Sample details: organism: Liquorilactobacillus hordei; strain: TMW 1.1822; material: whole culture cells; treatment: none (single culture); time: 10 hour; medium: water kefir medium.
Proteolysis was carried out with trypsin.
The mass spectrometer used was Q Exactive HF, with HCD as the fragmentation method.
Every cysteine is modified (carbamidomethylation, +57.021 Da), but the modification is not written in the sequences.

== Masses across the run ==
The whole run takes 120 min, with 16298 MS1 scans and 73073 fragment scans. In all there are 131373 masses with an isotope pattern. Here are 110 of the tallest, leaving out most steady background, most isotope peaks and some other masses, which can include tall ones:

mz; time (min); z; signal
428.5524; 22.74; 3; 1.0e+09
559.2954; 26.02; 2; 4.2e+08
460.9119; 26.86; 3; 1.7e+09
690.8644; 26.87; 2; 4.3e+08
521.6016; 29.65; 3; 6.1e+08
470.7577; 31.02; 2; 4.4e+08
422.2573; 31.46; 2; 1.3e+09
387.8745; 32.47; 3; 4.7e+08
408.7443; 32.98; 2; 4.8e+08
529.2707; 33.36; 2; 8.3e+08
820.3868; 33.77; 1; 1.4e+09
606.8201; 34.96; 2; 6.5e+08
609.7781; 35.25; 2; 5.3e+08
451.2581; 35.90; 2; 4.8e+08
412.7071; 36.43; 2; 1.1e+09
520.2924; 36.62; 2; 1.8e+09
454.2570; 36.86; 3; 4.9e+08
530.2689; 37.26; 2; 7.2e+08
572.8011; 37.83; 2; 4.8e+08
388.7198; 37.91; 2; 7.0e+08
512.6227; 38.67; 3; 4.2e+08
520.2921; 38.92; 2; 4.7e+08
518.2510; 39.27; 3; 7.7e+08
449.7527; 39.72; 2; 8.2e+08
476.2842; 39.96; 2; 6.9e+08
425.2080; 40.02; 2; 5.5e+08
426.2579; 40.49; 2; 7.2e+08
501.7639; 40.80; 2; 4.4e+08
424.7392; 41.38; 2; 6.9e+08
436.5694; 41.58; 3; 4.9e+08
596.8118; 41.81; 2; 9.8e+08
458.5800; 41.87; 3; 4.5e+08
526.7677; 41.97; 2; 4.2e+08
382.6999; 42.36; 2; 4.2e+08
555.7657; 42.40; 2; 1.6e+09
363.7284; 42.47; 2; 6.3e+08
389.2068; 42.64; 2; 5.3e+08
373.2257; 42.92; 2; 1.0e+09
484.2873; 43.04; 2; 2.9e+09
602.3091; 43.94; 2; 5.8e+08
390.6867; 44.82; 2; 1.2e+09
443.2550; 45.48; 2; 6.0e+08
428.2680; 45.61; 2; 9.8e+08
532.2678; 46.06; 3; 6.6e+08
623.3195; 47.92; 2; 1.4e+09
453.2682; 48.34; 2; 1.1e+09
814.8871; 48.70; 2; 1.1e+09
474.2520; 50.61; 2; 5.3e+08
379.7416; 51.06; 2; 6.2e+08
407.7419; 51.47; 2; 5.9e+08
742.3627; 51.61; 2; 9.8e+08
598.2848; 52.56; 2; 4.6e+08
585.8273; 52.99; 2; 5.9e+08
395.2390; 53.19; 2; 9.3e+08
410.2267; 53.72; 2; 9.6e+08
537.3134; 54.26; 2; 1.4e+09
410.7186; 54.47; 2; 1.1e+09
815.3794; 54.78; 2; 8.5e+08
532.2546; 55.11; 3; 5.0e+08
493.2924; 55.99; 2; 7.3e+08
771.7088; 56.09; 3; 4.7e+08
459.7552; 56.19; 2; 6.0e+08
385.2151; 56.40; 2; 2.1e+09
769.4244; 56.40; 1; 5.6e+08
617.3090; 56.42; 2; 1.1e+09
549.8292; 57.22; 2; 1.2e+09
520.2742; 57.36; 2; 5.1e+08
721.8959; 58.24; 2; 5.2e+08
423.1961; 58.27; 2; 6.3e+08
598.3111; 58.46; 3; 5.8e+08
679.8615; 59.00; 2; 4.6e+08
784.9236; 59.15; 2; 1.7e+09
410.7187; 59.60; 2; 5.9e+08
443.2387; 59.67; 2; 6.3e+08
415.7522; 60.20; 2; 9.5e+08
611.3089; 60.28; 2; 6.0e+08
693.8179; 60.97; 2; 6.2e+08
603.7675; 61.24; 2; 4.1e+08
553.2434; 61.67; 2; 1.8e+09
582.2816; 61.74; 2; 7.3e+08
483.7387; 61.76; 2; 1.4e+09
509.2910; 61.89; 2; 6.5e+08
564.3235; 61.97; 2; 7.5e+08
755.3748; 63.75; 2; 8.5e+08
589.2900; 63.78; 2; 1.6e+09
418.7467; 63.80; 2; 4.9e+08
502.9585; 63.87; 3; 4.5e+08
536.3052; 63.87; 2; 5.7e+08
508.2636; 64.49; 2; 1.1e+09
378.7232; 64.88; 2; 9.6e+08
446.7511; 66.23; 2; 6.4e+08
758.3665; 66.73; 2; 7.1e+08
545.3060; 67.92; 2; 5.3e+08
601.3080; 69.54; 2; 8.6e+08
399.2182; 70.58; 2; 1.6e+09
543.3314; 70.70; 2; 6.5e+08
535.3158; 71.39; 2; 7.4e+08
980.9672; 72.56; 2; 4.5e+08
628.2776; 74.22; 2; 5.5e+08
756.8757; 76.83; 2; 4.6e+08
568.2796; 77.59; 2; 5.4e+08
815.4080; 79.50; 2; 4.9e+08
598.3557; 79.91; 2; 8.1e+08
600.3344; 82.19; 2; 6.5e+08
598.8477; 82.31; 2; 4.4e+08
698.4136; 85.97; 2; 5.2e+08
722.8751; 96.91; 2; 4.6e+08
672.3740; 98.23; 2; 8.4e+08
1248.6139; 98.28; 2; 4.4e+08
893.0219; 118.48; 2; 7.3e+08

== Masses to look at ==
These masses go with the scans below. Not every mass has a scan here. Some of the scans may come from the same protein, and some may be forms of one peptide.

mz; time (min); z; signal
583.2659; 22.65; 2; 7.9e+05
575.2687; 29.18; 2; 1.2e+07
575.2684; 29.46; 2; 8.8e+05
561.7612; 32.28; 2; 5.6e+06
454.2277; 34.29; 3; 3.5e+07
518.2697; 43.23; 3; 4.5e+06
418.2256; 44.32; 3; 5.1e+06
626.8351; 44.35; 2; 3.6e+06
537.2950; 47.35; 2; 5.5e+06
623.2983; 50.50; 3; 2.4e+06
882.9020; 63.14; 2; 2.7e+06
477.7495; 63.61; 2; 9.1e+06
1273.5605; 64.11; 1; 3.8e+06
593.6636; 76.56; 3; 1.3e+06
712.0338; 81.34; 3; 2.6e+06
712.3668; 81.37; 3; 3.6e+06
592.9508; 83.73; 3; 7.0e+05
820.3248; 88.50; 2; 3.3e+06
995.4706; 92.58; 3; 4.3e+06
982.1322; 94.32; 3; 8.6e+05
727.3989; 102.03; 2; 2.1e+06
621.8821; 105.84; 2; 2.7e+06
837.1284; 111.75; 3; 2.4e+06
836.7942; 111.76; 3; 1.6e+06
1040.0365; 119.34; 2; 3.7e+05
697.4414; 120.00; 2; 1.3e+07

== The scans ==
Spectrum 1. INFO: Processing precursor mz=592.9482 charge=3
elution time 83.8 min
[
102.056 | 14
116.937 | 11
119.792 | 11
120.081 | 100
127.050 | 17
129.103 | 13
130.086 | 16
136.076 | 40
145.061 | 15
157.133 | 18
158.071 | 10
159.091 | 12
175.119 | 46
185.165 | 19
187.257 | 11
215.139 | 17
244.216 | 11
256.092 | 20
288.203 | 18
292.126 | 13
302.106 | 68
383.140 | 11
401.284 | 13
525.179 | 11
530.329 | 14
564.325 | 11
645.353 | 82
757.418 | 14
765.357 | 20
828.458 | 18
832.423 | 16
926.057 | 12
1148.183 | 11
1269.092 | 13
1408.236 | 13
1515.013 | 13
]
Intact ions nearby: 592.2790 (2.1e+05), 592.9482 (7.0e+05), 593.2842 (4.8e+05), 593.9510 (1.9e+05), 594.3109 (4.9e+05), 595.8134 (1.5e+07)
Peptide: unidentified

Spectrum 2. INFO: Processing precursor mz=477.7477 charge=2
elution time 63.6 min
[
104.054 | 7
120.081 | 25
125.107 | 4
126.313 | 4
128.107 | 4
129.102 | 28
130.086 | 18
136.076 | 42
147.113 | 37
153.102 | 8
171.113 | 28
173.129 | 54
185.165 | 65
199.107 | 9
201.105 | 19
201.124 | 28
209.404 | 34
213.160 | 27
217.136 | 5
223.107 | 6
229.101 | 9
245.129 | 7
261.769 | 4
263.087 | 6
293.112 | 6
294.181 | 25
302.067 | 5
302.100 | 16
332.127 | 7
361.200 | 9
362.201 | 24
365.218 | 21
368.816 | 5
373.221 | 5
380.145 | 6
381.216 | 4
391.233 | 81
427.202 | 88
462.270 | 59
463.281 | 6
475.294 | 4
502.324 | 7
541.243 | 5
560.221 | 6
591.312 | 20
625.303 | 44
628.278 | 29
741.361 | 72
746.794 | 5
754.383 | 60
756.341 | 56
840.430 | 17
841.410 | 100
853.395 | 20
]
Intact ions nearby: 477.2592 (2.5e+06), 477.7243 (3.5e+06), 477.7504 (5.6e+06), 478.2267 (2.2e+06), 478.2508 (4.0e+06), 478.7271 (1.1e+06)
Peptide: LSYEAPFK [confident]
Fragment ions: imm(F) = 120.081; y_1-H2O = 129.102; y_1-NH3 = 130.086; imm(Y) = 136.076; y_1 = 147.113; a_2 = 173.129; b_2 = 201.124; int. PF-CO = 217.136; int. PF = 245.129; int. YE = 293.112; y_2 = 294.181; y_3-H2O = 373.221; int. SYE = 380.145; y_3 = 391.233; y_4 = 462.270; y_5 = 591.312; y_6 = 754.383; y_7 = 841.410
Probable co-eluting peptide: TPMMEAFK, 2+, precursor 477.72. Ions: b_2 = 199.107; y_3 = 365.218; y_5 = 625.303; y_6 = 756.341; y_7 = 853.395

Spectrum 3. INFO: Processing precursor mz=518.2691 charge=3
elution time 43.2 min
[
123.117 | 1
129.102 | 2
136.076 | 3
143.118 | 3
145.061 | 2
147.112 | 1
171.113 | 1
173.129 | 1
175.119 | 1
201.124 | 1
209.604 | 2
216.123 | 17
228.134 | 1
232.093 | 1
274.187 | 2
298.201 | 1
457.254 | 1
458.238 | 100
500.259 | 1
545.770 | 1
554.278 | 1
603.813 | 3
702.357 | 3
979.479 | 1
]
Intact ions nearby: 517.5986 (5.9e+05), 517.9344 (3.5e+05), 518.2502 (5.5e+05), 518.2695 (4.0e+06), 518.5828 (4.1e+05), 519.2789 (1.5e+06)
Peptide: no confident match

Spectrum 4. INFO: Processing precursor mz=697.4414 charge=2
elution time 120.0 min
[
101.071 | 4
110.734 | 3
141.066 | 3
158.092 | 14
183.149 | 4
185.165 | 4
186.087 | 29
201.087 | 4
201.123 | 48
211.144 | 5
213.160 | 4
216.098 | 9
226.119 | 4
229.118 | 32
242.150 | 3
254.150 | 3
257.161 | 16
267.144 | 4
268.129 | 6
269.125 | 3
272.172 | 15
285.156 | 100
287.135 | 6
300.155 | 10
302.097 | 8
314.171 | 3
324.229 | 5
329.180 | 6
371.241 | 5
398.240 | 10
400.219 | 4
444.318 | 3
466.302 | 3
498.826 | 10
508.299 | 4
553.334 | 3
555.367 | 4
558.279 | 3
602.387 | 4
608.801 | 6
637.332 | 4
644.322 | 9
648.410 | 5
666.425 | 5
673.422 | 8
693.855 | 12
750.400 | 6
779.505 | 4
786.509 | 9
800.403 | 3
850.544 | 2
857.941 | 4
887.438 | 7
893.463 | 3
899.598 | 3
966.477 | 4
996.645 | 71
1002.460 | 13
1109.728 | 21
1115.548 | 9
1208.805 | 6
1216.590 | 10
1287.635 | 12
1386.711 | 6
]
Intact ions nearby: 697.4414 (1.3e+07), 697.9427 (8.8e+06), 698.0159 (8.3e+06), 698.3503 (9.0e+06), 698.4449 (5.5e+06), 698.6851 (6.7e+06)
Peptide: NAVLPILAASLLAK [confident]
Fragment ions: a_2 = 158.092; int. LP-CO = 183.149; int. VL-CO = 185.165; b_2 = 186.087; y_2-NH3 = 201.123; int. LP = 211.144; int. VL = 213.160; a_3 = 257.161; b_3-H2O = 267.144; b_3-NH3 = 268.129; b_3 = 285.156; int. LPI = 324.229; b_4 = 398.240; y_4 = 444.318; int. PILAA = 466.302; y_10++ = 498.826; int. PILAAS = 553.334; y_11++ = 555.367; y_6 = 602.387; y_7 = 673.422; y_8 = 786.509; y_9 = 899.598; y_10 = 996.645; y_11 = 1109.728; y_12 = 1208.805

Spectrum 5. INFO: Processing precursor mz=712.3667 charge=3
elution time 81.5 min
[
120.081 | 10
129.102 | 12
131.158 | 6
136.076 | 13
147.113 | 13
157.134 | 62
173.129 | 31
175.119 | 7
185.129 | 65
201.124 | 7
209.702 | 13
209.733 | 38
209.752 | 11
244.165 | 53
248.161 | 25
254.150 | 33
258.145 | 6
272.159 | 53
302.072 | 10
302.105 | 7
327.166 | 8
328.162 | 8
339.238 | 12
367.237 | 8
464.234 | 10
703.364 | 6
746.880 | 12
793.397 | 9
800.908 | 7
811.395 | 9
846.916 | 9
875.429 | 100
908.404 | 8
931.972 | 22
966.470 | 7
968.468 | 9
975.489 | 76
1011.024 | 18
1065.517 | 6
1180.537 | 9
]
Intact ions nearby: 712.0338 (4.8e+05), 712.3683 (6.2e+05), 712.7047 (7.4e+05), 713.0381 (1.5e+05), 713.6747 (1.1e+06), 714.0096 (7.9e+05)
Peptide: LASLGAEITRVDDESLSETK isolated at M+1 [confident]
Fragment ions: y_1-H2O = 129.102; y_1 = 147.113; a_2 = 157.134; int. SL-CO = 173.129; b_2 = 185.129; int. SL = 201.124; a_3 = 244.165; y_2 = 248.161; b_3-H2O = 254.150; int. SLG = 258.145; b_3 = 272.159; b_4-H2O = 367.237; y_4 = 464.234; y_13++ = 746.880; y_7 = 793.397; y_14++ = 811.395; y_15++ = 846.916; y_16++ = 875.429; y_17++ = 931.972; y_18-H2O++ = 966.470; y_18++ = 975.489

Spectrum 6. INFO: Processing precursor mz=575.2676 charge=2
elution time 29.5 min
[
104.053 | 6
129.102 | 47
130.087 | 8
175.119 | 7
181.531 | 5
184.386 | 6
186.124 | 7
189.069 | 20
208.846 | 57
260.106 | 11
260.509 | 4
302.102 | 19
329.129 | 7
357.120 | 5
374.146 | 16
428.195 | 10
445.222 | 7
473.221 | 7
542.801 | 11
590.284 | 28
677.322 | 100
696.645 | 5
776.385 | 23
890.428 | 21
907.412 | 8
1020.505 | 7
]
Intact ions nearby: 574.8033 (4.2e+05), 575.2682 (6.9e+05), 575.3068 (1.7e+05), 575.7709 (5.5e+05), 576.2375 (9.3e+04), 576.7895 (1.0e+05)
Peptide: MGANVSGAGTER [confident]
Fragment ions: imm(M) = 104.053; y_1 = 175.119; b_2 = 189.069; b_3 = 260.106; b_4-NH3 = 357.120; b_4 = 374.146; a_5 = 445.222; b_5 = 473.221; y_6 = 590.284; y_7 = 677.322; y_8 = 776.385; y_9 = 890.428

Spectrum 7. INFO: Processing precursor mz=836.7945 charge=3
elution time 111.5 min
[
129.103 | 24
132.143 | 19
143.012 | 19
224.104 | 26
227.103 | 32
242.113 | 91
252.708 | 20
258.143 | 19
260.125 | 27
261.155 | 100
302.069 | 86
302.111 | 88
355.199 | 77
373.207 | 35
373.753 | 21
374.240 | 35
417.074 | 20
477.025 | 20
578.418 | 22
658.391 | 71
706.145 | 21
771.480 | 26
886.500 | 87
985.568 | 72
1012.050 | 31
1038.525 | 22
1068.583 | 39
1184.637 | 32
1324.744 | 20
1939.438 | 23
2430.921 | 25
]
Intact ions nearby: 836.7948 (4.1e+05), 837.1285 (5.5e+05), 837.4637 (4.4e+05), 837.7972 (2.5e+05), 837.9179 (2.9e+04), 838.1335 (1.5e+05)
Peptide: GTTIIENVAREPEIVDLANVLNK [probable]
Fragment ions: y_1-H2O = 129.103; int. EP = 227.103; b_3-H2O = 242.113; b_3 = 260.125; y_2 = 261.155; b_4-H2O = 355.199; b_4 = 373.207; y_3 = 374.240; y_6 = 658.391; y_7 = 771.480; y_8 = 886.500; y_9 = 985.568; y_18++ = 1012.050; y_19++ = 1068.583; b_11 = 1184.637; y_12 = 1324.744

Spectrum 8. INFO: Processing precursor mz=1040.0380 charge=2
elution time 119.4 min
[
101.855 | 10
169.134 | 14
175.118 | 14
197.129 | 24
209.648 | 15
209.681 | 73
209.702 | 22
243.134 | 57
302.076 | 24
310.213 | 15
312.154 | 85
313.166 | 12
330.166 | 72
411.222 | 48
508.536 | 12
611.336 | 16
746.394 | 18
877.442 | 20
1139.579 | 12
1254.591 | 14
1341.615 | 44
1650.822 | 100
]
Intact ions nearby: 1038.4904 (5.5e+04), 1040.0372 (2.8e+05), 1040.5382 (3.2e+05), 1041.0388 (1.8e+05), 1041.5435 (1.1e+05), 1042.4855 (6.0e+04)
Peptide: LESVPVLSDVYMMNNVLR [confident]
Fragment ions: int. VP-CO = 169.134; y_1 = 175.118; int. VP = 197.129; b_2 = 243.134; int. PVL = 310.213; b_3-H2O = 312.154; b_3 = 330.166; b_4-H2O = 411.222; int. PVLSDV = 611.336; y_6 = 746.394; y_7 = 877.442; y_9 = 1139.579; y_10 = 1254.591; y_11 = 1341.615; y_14 = 1650.822

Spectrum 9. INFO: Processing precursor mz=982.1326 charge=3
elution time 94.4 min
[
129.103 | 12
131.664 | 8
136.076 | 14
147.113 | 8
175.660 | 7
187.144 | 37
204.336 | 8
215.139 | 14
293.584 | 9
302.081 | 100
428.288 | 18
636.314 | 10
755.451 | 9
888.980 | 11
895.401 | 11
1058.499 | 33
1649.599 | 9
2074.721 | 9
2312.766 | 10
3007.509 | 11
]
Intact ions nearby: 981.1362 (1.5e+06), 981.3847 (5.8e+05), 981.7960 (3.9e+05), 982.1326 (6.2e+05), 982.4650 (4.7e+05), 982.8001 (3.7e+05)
Peptide: unknown

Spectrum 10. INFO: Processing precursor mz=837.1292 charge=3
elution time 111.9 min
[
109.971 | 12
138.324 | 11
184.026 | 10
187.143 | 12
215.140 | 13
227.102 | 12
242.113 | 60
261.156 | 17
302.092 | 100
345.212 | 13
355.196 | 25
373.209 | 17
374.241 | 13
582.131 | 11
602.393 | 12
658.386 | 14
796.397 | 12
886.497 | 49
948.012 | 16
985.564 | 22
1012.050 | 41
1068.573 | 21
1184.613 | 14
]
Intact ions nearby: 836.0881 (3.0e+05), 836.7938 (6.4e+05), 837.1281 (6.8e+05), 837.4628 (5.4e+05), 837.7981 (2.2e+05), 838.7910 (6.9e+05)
Peptide: GTTIIENVAREPEIVDLANVLNK isolated at M+1 [probable]
Fragment ions: int. TI-CO = 187.143; int. TI = 215.140; int. EP = 227.102; b_3-H2O = 242.113; y_2 = 261.156; a_4 = 345.212; b_4-H2O = 355.196; b_4 = 373.209; y_3 = 374.241; y_6 = 658.386; y_8 = 886.497; y_9 = 985.564; y_18++ = 1012.050; y_19++ = 1068.573; b_11 = 1184.613

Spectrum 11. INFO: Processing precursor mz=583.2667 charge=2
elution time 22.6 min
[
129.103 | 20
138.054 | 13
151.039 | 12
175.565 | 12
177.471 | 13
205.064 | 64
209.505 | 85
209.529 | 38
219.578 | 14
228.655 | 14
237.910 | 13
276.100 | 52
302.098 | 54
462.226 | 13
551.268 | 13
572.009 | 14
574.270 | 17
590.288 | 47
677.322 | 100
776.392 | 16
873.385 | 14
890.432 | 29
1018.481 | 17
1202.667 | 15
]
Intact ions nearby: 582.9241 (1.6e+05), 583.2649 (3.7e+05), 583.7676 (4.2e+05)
Relative to scan 6, this peptide measures about 16.00 Da heavier. The peaks in common include that scan's y_6, y_7, y_8 and y_9. Moved by the same mass: that scan's b_2 to 205.064, b_3 to 276.100.
Peptide: M(ox)GANVSGAGTER [confident]
Fragment ions: b_2 = 205.064; b_3 = 276.100; y_4 = 462.226; prec-CH4SO++ = 551.268; prec-H2O++ = 574.270; y_6 = 590.288; y_7 = 677.322; y_8 = 776.392; y_9 = 890.432; y_11 = 1018.481

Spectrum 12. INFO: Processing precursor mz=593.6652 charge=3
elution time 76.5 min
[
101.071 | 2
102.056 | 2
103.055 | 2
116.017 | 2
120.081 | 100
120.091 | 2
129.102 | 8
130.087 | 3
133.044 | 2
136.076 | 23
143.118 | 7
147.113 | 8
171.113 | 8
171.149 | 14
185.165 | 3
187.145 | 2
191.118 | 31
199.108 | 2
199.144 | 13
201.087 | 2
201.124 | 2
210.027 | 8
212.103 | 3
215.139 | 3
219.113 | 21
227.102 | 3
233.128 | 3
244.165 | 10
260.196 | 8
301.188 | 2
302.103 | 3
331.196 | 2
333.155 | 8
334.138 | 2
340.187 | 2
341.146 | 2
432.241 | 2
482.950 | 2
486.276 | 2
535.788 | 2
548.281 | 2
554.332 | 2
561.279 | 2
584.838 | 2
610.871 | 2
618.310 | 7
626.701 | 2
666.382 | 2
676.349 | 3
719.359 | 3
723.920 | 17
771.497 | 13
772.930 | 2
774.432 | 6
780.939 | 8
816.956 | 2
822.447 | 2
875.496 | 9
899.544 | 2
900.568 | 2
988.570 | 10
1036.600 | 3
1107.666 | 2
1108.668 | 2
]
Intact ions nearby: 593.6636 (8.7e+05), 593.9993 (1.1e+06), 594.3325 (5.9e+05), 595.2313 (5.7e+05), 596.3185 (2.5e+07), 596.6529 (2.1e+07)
Peptide: FANPEIAHQPLTTVLK [confident]
Fragment ions: imm(Q) = 101.071; imm(E) = 102.056; imm(F) = 120.081; y_1-H2O = 129.102; y_1-NH3 = 130.087; y_1 = 147.113; int. LT-CO = 187.145; a_2 = 191.118; int. PE-CO = 199.108; int. TV = 201.124; int. NP = 212.103; int. LT = 215.139; b_2 = 219.113; int. PE = 227.102; y_2 = 260.196; b_3 = 333.155; int. PEI = 340.187; int. NPE = 341.146; y_13+++ = 482.950; int. PEIAH = 548.281; y_10++ = 554.332; y_11++ = 610.871; y_12-H2O++ = 666.382; y_13++ = 723.920; y_7 = 771.497; y_14++ = 780.939; y_8 = 899.544; y_9 = 1036.600; y_10 = 1107.666; y_10 isotope = 1108.668

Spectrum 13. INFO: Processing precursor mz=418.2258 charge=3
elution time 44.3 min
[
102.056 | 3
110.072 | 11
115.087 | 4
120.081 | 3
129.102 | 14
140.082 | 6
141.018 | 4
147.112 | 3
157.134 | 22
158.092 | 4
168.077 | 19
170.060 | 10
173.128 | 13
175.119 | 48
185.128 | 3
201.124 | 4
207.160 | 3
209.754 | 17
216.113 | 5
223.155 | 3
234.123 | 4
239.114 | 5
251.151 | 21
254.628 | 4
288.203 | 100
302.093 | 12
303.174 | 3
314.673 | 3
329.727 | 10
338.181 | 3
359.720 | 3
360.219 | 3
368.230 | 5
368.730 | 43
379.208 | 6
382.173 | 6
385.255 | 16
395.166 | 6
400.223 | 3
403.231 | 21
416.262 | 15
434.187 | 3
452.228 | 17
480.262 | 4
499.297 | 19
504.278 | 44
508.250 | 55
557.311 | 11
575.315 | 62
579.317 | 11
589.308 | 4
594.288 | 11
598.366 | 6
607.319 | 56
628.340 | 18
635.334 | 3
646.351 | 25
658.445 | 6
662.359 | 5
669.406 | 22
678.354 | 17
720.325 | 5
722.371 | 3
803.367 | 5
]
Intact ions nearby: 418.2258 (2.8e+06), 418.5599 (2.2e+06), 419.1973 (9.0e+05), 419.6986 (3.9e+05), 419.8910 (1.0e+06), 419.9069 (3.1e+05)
Peptide: LHGAEVAATDLR [confident]
Fragment ions: imm(E) = 102.056; imm(H) = 110.072; y_1-NH3 = 158.092; y_1 = 175.119; a_2 = 223.155; b_2 = 251.151; b_5++ = 254.628; y_2 = 288.203; y_6-H2O++ = 314.673; b_4 = 379.208; int. HGAE = 395.166; y_3 = 403.231; y_4 = 504.278; b_5 = 508.250; y_5 = 575.315; b_6-H2O = 589.308; b_6 = 607.319; y_6-H2O = 628.340; y_6 = 646.351; b_7 = 678.354

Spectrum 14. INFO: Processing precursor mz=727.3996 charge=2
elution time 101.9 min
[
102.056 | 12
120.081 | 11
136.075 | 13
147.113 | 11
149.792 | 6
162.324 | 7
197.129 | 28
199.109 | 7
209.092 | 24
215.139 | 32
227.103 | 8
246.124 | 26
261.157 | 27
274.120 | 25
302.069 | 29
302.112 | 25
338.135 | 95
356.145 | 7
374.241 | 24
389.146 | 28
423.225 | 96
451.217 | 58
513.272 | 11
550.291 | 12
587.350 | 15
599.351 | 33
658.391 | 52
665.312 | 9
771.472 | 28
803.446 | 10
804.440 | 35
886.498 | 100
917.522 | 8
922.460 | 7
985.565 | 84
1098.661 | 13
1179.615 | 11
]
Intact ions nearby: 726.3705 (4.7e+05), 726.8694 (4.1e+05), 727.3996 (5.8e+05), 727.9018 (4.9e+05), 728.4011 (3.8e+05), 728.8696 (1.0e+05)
Against scan 7, this peptide measures about 1054.58 Da lighter. The peaks in common include scan 7's y_2, y_3, y_6, y_7, y_8 and y_9.
Peptide: EPEIVDLANVLNK [confident]
Fragment ions: a_1 = 102.056; y_1 = 147.113; a_2 = 199.109; b_2-H2O = 209.092; b_2 = 227.103; y_2 = 261.157; b_3-H2O = 338.135; b_3 = 356.145; y_3 = 374.241; b_4-H2O = 451.217; b_5-H2O = 550.291; y_5 = 587.350; y_6 = 658.391; b_6-H2O = 665.312; y_7 = 771.472; y_8 = 886.498; y_9 = 985.565; y_10 = 1098.661

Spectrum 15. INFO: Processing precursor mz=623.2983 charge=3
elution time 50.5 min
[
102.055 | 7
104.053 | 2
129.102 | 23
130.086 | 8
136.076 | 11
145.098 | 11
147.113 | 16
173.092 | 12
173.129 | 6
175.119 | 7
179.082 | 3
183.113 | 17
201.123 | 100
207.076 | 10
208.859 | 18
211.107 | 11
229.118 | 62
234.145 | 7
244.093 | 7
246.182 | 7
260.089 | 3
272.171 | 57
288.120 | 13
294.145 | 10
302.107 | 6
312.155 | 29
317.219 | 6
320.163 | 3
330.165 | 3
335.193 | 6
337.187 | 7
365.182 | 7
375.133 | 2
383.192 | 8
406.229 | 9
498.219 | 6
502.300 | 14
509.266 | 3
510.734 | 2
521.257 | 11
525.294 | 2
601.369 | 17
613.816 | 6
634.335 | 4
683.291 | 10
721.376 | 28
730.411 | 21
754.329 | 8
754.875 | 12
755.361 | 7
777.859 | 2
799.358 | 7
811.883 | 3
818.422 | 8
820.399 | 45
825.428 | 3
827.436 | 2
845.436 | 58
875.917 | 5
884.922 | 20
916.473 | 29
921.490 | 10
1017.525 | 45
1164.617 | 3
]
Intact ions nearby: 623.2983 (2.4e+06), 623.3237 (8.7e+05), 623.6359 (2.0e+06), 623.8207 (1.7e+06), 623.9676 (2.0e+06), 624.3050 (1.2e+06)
Peptide: VEMNETDKTVSLDATSK [probable]
Fragment ions: imm(E) = 102.055; imm(M) = 104.053; y_1-H2O = 129.102; y_1-NH3 = 130.086; int. AT-CO = 145.098; y_1 = 147.113; int. AT = 173.092; a_2 = 201.123; b_2-H2O = 211.107; b_2 = 229.118; y_2 = 234.145; int. NE = 244.093; int. DAT = 288.120; y_3 = 335.193; int. EMN = 375.133; y_4 = 406.229; y_5 = 521.257; y_10++ = 525.294; y_6 = 634.335; y_7 = 721.376; y_14++ = 754.875; y_15-NH3++ = 811.883; y_15++ = 820.399; y_16-H2O++ = 875.917; y_16++ = 884.922; y_9 = 921.490; y_11 = 1164.617
Probable co-eluting peptide: EVTADEVNAAVK, 2+, precursor 623.32. Ions: y_2 = 246.182; y_3 = 317.219; b_3 = 330.165; y_5 = 502.300; y_6 = 601.369; y_7 = 730.411; y_8 = 845.436; y_9 = 916.473; y_10 = 1017.525

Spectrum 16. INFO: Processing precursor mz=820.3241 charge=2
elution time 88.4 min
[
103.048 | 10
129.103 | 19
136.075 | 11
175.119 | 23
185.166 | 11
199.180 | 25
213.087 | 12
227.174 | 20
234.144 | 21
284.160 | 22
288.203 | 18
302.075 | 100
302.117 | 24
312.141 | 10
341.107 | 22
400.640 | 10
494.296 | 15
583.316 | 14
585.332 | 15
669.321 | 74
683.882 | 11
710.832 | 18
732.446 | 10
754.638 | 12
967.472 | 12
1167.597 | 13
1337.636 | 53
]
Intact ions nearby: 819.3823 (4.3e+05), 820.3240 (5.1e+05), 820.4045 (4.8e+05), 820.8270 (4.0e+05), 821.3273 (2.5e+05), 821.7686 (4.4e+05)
Peptide: unknown

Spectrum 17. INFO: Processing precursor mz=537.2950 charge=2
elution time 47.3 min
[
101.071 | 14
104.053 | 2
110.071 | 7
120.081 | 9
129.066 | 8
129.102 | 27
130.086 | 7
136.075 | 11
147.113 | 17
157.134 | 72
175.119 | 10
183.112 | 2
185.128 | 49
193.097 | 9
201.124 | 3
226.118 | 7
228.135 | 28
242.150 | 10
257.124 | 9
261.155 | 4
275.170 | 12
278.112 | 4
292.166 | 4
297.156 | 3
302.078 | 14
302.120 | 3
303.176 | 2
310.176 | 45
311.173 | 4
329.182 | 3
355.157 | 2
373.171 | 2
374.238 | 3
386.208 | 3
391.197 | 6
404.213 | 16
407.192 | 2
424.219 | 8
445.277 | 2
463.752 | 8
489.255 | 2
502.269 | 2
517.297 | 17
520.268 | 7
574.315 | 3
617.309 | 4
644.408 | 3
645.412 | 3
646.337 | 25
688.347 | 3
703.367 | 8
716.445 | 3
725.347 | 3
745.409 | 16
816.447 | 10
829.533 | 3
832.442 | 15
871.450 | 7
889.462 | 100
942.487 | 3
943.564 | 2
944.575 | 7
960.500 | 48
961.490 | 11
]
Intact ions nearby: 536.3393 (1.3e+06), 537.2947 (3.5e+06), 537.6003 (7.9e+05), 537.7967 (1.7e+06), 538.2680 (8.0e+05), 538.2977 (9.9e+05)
Peptide: LAGSVEIEGAK [confident]
Fragment ions: int. AG-CO = 101.071; int. AG = 129.066; y_1-H2O = 129.102; y_1-NH3 = 130.086; y_1 = 147.113; a_2 = 157.134; b_2 = 185.128; y_2-NH3 = 201.124; b_3 = 242.150; y_3 = 275.170; b_4-H2O = 311.173; b_4 = 329.182; int. GSVE = 373.171; y_4-H2O = 386.208; y_4 = 404.213; y_5 = 517.297; y_6 = 646.337; y_7 = 745.409; y_8 = 832.442; y_9-H2O = 871.450; y_9 = 889.462; y_10-H2O = 942.487; y_10 = 960.500

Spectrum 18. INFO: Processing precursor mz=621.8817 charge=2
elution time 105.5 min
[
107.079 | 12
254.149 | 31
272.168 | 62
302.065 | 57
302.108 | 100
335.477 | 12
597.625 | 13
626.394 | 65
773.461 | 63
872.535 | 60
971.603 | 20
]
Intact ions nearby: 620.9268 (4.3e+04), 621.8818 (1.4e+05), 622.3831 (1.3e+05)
Peptide: ASIVVFGPLLAR [probable]
Fragment ions: b_3-H2O = 254.149; y_6 = 626.394; y_7 = 773.461; y_8 = 872.535; y_9 = 971.603

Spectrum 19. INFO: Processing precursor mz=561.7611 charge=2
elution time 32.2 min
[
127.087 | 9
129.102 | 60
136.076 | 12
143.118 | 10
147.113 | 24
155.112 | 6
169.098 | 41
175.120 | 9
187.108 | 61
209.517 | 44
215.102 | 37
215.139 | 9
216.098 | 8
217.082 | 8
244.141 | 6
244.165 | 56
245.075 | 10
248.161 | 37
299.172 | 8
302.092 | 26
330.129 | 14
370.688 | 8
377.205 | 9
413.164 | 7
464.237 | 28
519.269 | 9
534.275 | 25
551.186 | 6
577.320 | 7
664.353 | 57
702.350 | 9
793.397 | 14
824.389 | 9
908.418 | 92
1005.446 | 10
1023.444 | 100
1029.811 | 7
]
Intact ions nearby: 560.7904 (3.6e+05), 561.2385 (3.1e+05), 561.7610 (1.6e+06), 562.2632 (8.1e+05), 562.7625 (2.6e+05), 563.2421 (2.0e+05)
Peptide: VDDESLSETK [confident]
Fragment ions: y_1-H2O = 129.102; y_1 = 147.113; a_2 = 187.108; b_2 = 215.102; int. ES = 217.082; int. DE = 245.075; y_2 = 248.161; b_3 = 330.129; y_3 = 377.205; y_4 = 464.237; y_5 = 577.320; y_6 = 664.353; y_7 = 793.397; y_8 = 908.418; y_9-H2O = 1005.446; y_9 = 1023.444

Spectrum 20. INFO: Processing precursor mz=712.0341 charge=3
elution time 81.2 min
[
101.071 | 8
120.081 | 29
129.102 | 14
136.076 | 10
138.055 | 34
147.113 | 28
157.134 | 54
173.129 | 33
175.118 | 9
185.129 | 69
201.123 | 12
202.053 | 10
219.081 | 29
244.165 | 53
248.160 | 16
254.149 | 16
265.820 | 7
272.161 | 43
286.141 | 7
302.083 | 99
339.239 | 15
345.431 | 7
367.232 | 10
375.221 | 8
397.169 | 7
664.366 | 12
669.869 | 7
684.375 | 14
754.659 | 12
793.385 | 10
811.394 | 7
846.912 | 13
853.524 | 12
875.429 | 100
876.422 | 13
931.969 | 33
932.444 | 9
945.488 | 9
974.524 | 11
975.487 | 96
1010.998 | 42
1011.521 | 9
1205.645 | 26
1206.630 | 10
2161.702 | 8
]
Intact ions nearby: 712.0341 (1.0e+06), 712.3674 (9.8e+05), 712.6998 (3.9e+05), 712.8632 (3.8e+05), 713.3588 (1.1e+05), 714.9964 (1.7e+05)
Relative to scan 19, the neutral mass is about 1011.57 Da heavier. Shared peaks include that scan's y_1, y_2 and y_7.
Peptide: LASLGAEITRVDDESLSETK [probable]
Fragment ions: y_1-H2O = 129.102; y_1 = 147.113; a_2 = 157.134; int. SL-CO = 173.129; b_2 = 185.129; int. SL = 201.123; a_3 = 244.165; y_2 = 248.160; b_3-H2O = 254.149; b_3 = 272.161; b_4-H2O = 367.232; y_7 = 793.385; y_14++ = 811.394; y_15++ = 846.912; y_16++ = 875.429; y_17++ = 931.969; y_18++ = 975.487; y_19++ = 1010.998

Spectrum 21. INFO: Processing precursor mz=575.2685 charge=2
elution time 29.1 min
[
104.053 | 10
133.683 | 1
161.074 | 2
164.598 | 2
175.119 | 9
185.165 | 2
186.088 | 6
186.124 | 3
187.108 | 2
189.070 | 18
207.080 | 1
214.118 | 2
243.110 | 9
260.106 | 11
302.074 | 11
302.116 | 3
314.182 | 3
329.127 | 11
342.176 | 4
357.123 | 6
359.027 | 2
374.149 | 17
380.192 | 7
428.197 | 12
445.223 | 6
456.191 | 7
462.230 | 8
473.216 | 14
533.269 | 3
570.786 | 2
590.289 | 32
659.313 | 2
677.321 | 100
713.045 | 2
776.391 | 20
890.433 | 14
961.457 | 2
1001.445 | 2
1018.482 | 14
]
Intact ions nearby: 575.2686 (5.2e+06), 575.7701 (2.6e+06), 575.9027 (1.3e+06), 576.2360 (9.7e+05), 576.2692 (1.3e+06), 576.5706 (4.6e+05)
Same precursor as scan 6 and at about the same time. The peaks in common include that scan's b_3, b_4, b_5, y_1, y_6, y_7, y_8 and y_9.
Peptide: MGANVSGAGTER [confident]
Fragment ions: imm(M) = 104.053; a_2 = 161.074; y_1 = 175.119; int. AN = 186.088; int. NV-CO = 186.124; int. VS = 187.108; b_2 = 189.070; int. NV = 214.118; int. GAN = 243.110; b_3 = 260.106; int. GANV = 342.176; b_4-NH3 = 357.123; b_4 = 374.149; a_5 = 445.223; b_5-NH3 = 456.191; y_4 = 462.230; b_5 = 473.216; y_5 = 533.269; y_6 = 590.289; y_7-H2O = 659.313; y_7 = 677.321; y_8 = 776.391; y_9 = 890.433; y_11 = 1018.482

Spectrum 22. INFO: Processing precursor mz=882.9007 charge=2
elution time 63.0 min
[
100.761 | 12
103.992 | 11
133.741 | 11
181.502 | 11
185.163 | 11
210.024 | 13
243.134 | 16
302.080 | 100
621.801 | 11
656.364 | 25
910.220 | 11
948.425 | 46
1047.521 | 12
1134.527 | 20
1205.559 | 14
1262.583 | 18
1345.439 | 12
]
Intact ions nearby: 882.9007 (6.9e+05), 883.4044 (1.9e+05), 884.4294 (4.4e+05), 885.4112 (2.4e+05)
Peptide: LEEMGASVTEEDEGIR [probable]
Fragment ions: b_2 = 243.134; y_8 = 948.425; y_10 = 1134.527; y_11 = 1205.559; y_12 = 1262.583

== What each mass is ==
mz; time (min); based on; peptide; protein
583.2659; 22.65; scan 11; M(ox)GANVSGAGTER; murA
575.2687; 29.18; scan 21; MGANVSGAGTER; murA
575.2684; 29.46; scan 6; MGANVSGAGTER; murA
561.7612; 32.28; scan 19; VDDESLSETK; murA
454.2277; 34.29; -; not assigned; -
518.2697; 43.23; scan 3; not assigned; -
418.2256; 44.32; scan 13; LHGAEVAATDLR; murA
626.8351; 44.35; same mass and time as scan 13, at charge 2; LHGAEVAATDLR; murA
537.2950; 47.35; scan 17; LAGSVEIEGAK; murA
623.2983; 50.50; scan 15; VEMNETDKTVSLDATSK; murA
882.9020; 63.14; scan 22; LEEMGASVTEEDEGIR; murA
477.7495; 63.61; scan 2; LSYEAPFK; murA
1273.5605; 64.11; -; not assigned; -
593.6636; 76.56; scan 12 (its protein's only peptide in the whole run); FANPEIAHQPLTTVLK; MFS transporter (A0A3S6QSA5) (rests on one peptide)
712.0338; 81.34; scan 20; LASLGAEITRVDDESLSETK; murA
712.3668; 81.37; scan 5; LASLGAEITRVDDESLSETK isolated at M+1; murA
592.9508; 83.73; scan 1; not assigned; -
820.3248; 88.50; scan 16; not assigned; -
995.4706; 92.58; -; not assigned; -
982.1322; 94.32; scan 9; not assigned; -
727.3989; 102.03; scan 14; EPEIVDLANVLNK; murA
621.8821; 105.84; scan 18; ASIVVFGPLLAR; murA
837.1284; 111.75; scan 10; GTTIIENVAREPEIVDLANVLNK isolated at M+1; murA
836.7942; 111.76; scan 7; GTTIIENVAREPEIVDLANVLNK; murA
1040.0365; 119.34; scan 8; LESVPVLSDVYMMNNVLR; murA
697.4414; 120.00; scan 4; NAVLPILAASLLAK; murA

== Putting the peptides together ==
- Scans 2, 4, 5, 6, 7, 8, 10, 11, 13, 14, 15, 17, 18, 19, 20, 21 and 22: 13 peptides of UDP-N-acetylglucosamine 1-carboxyvinyltransferase (murA, A0A3Q8CYQ5, Liquorilactobacillus hordei). These scans cover residues 12-36, 42-59, 65-89, 96-107, 181-215, 269-284, 362-373 and 408-427 of its 436 residues.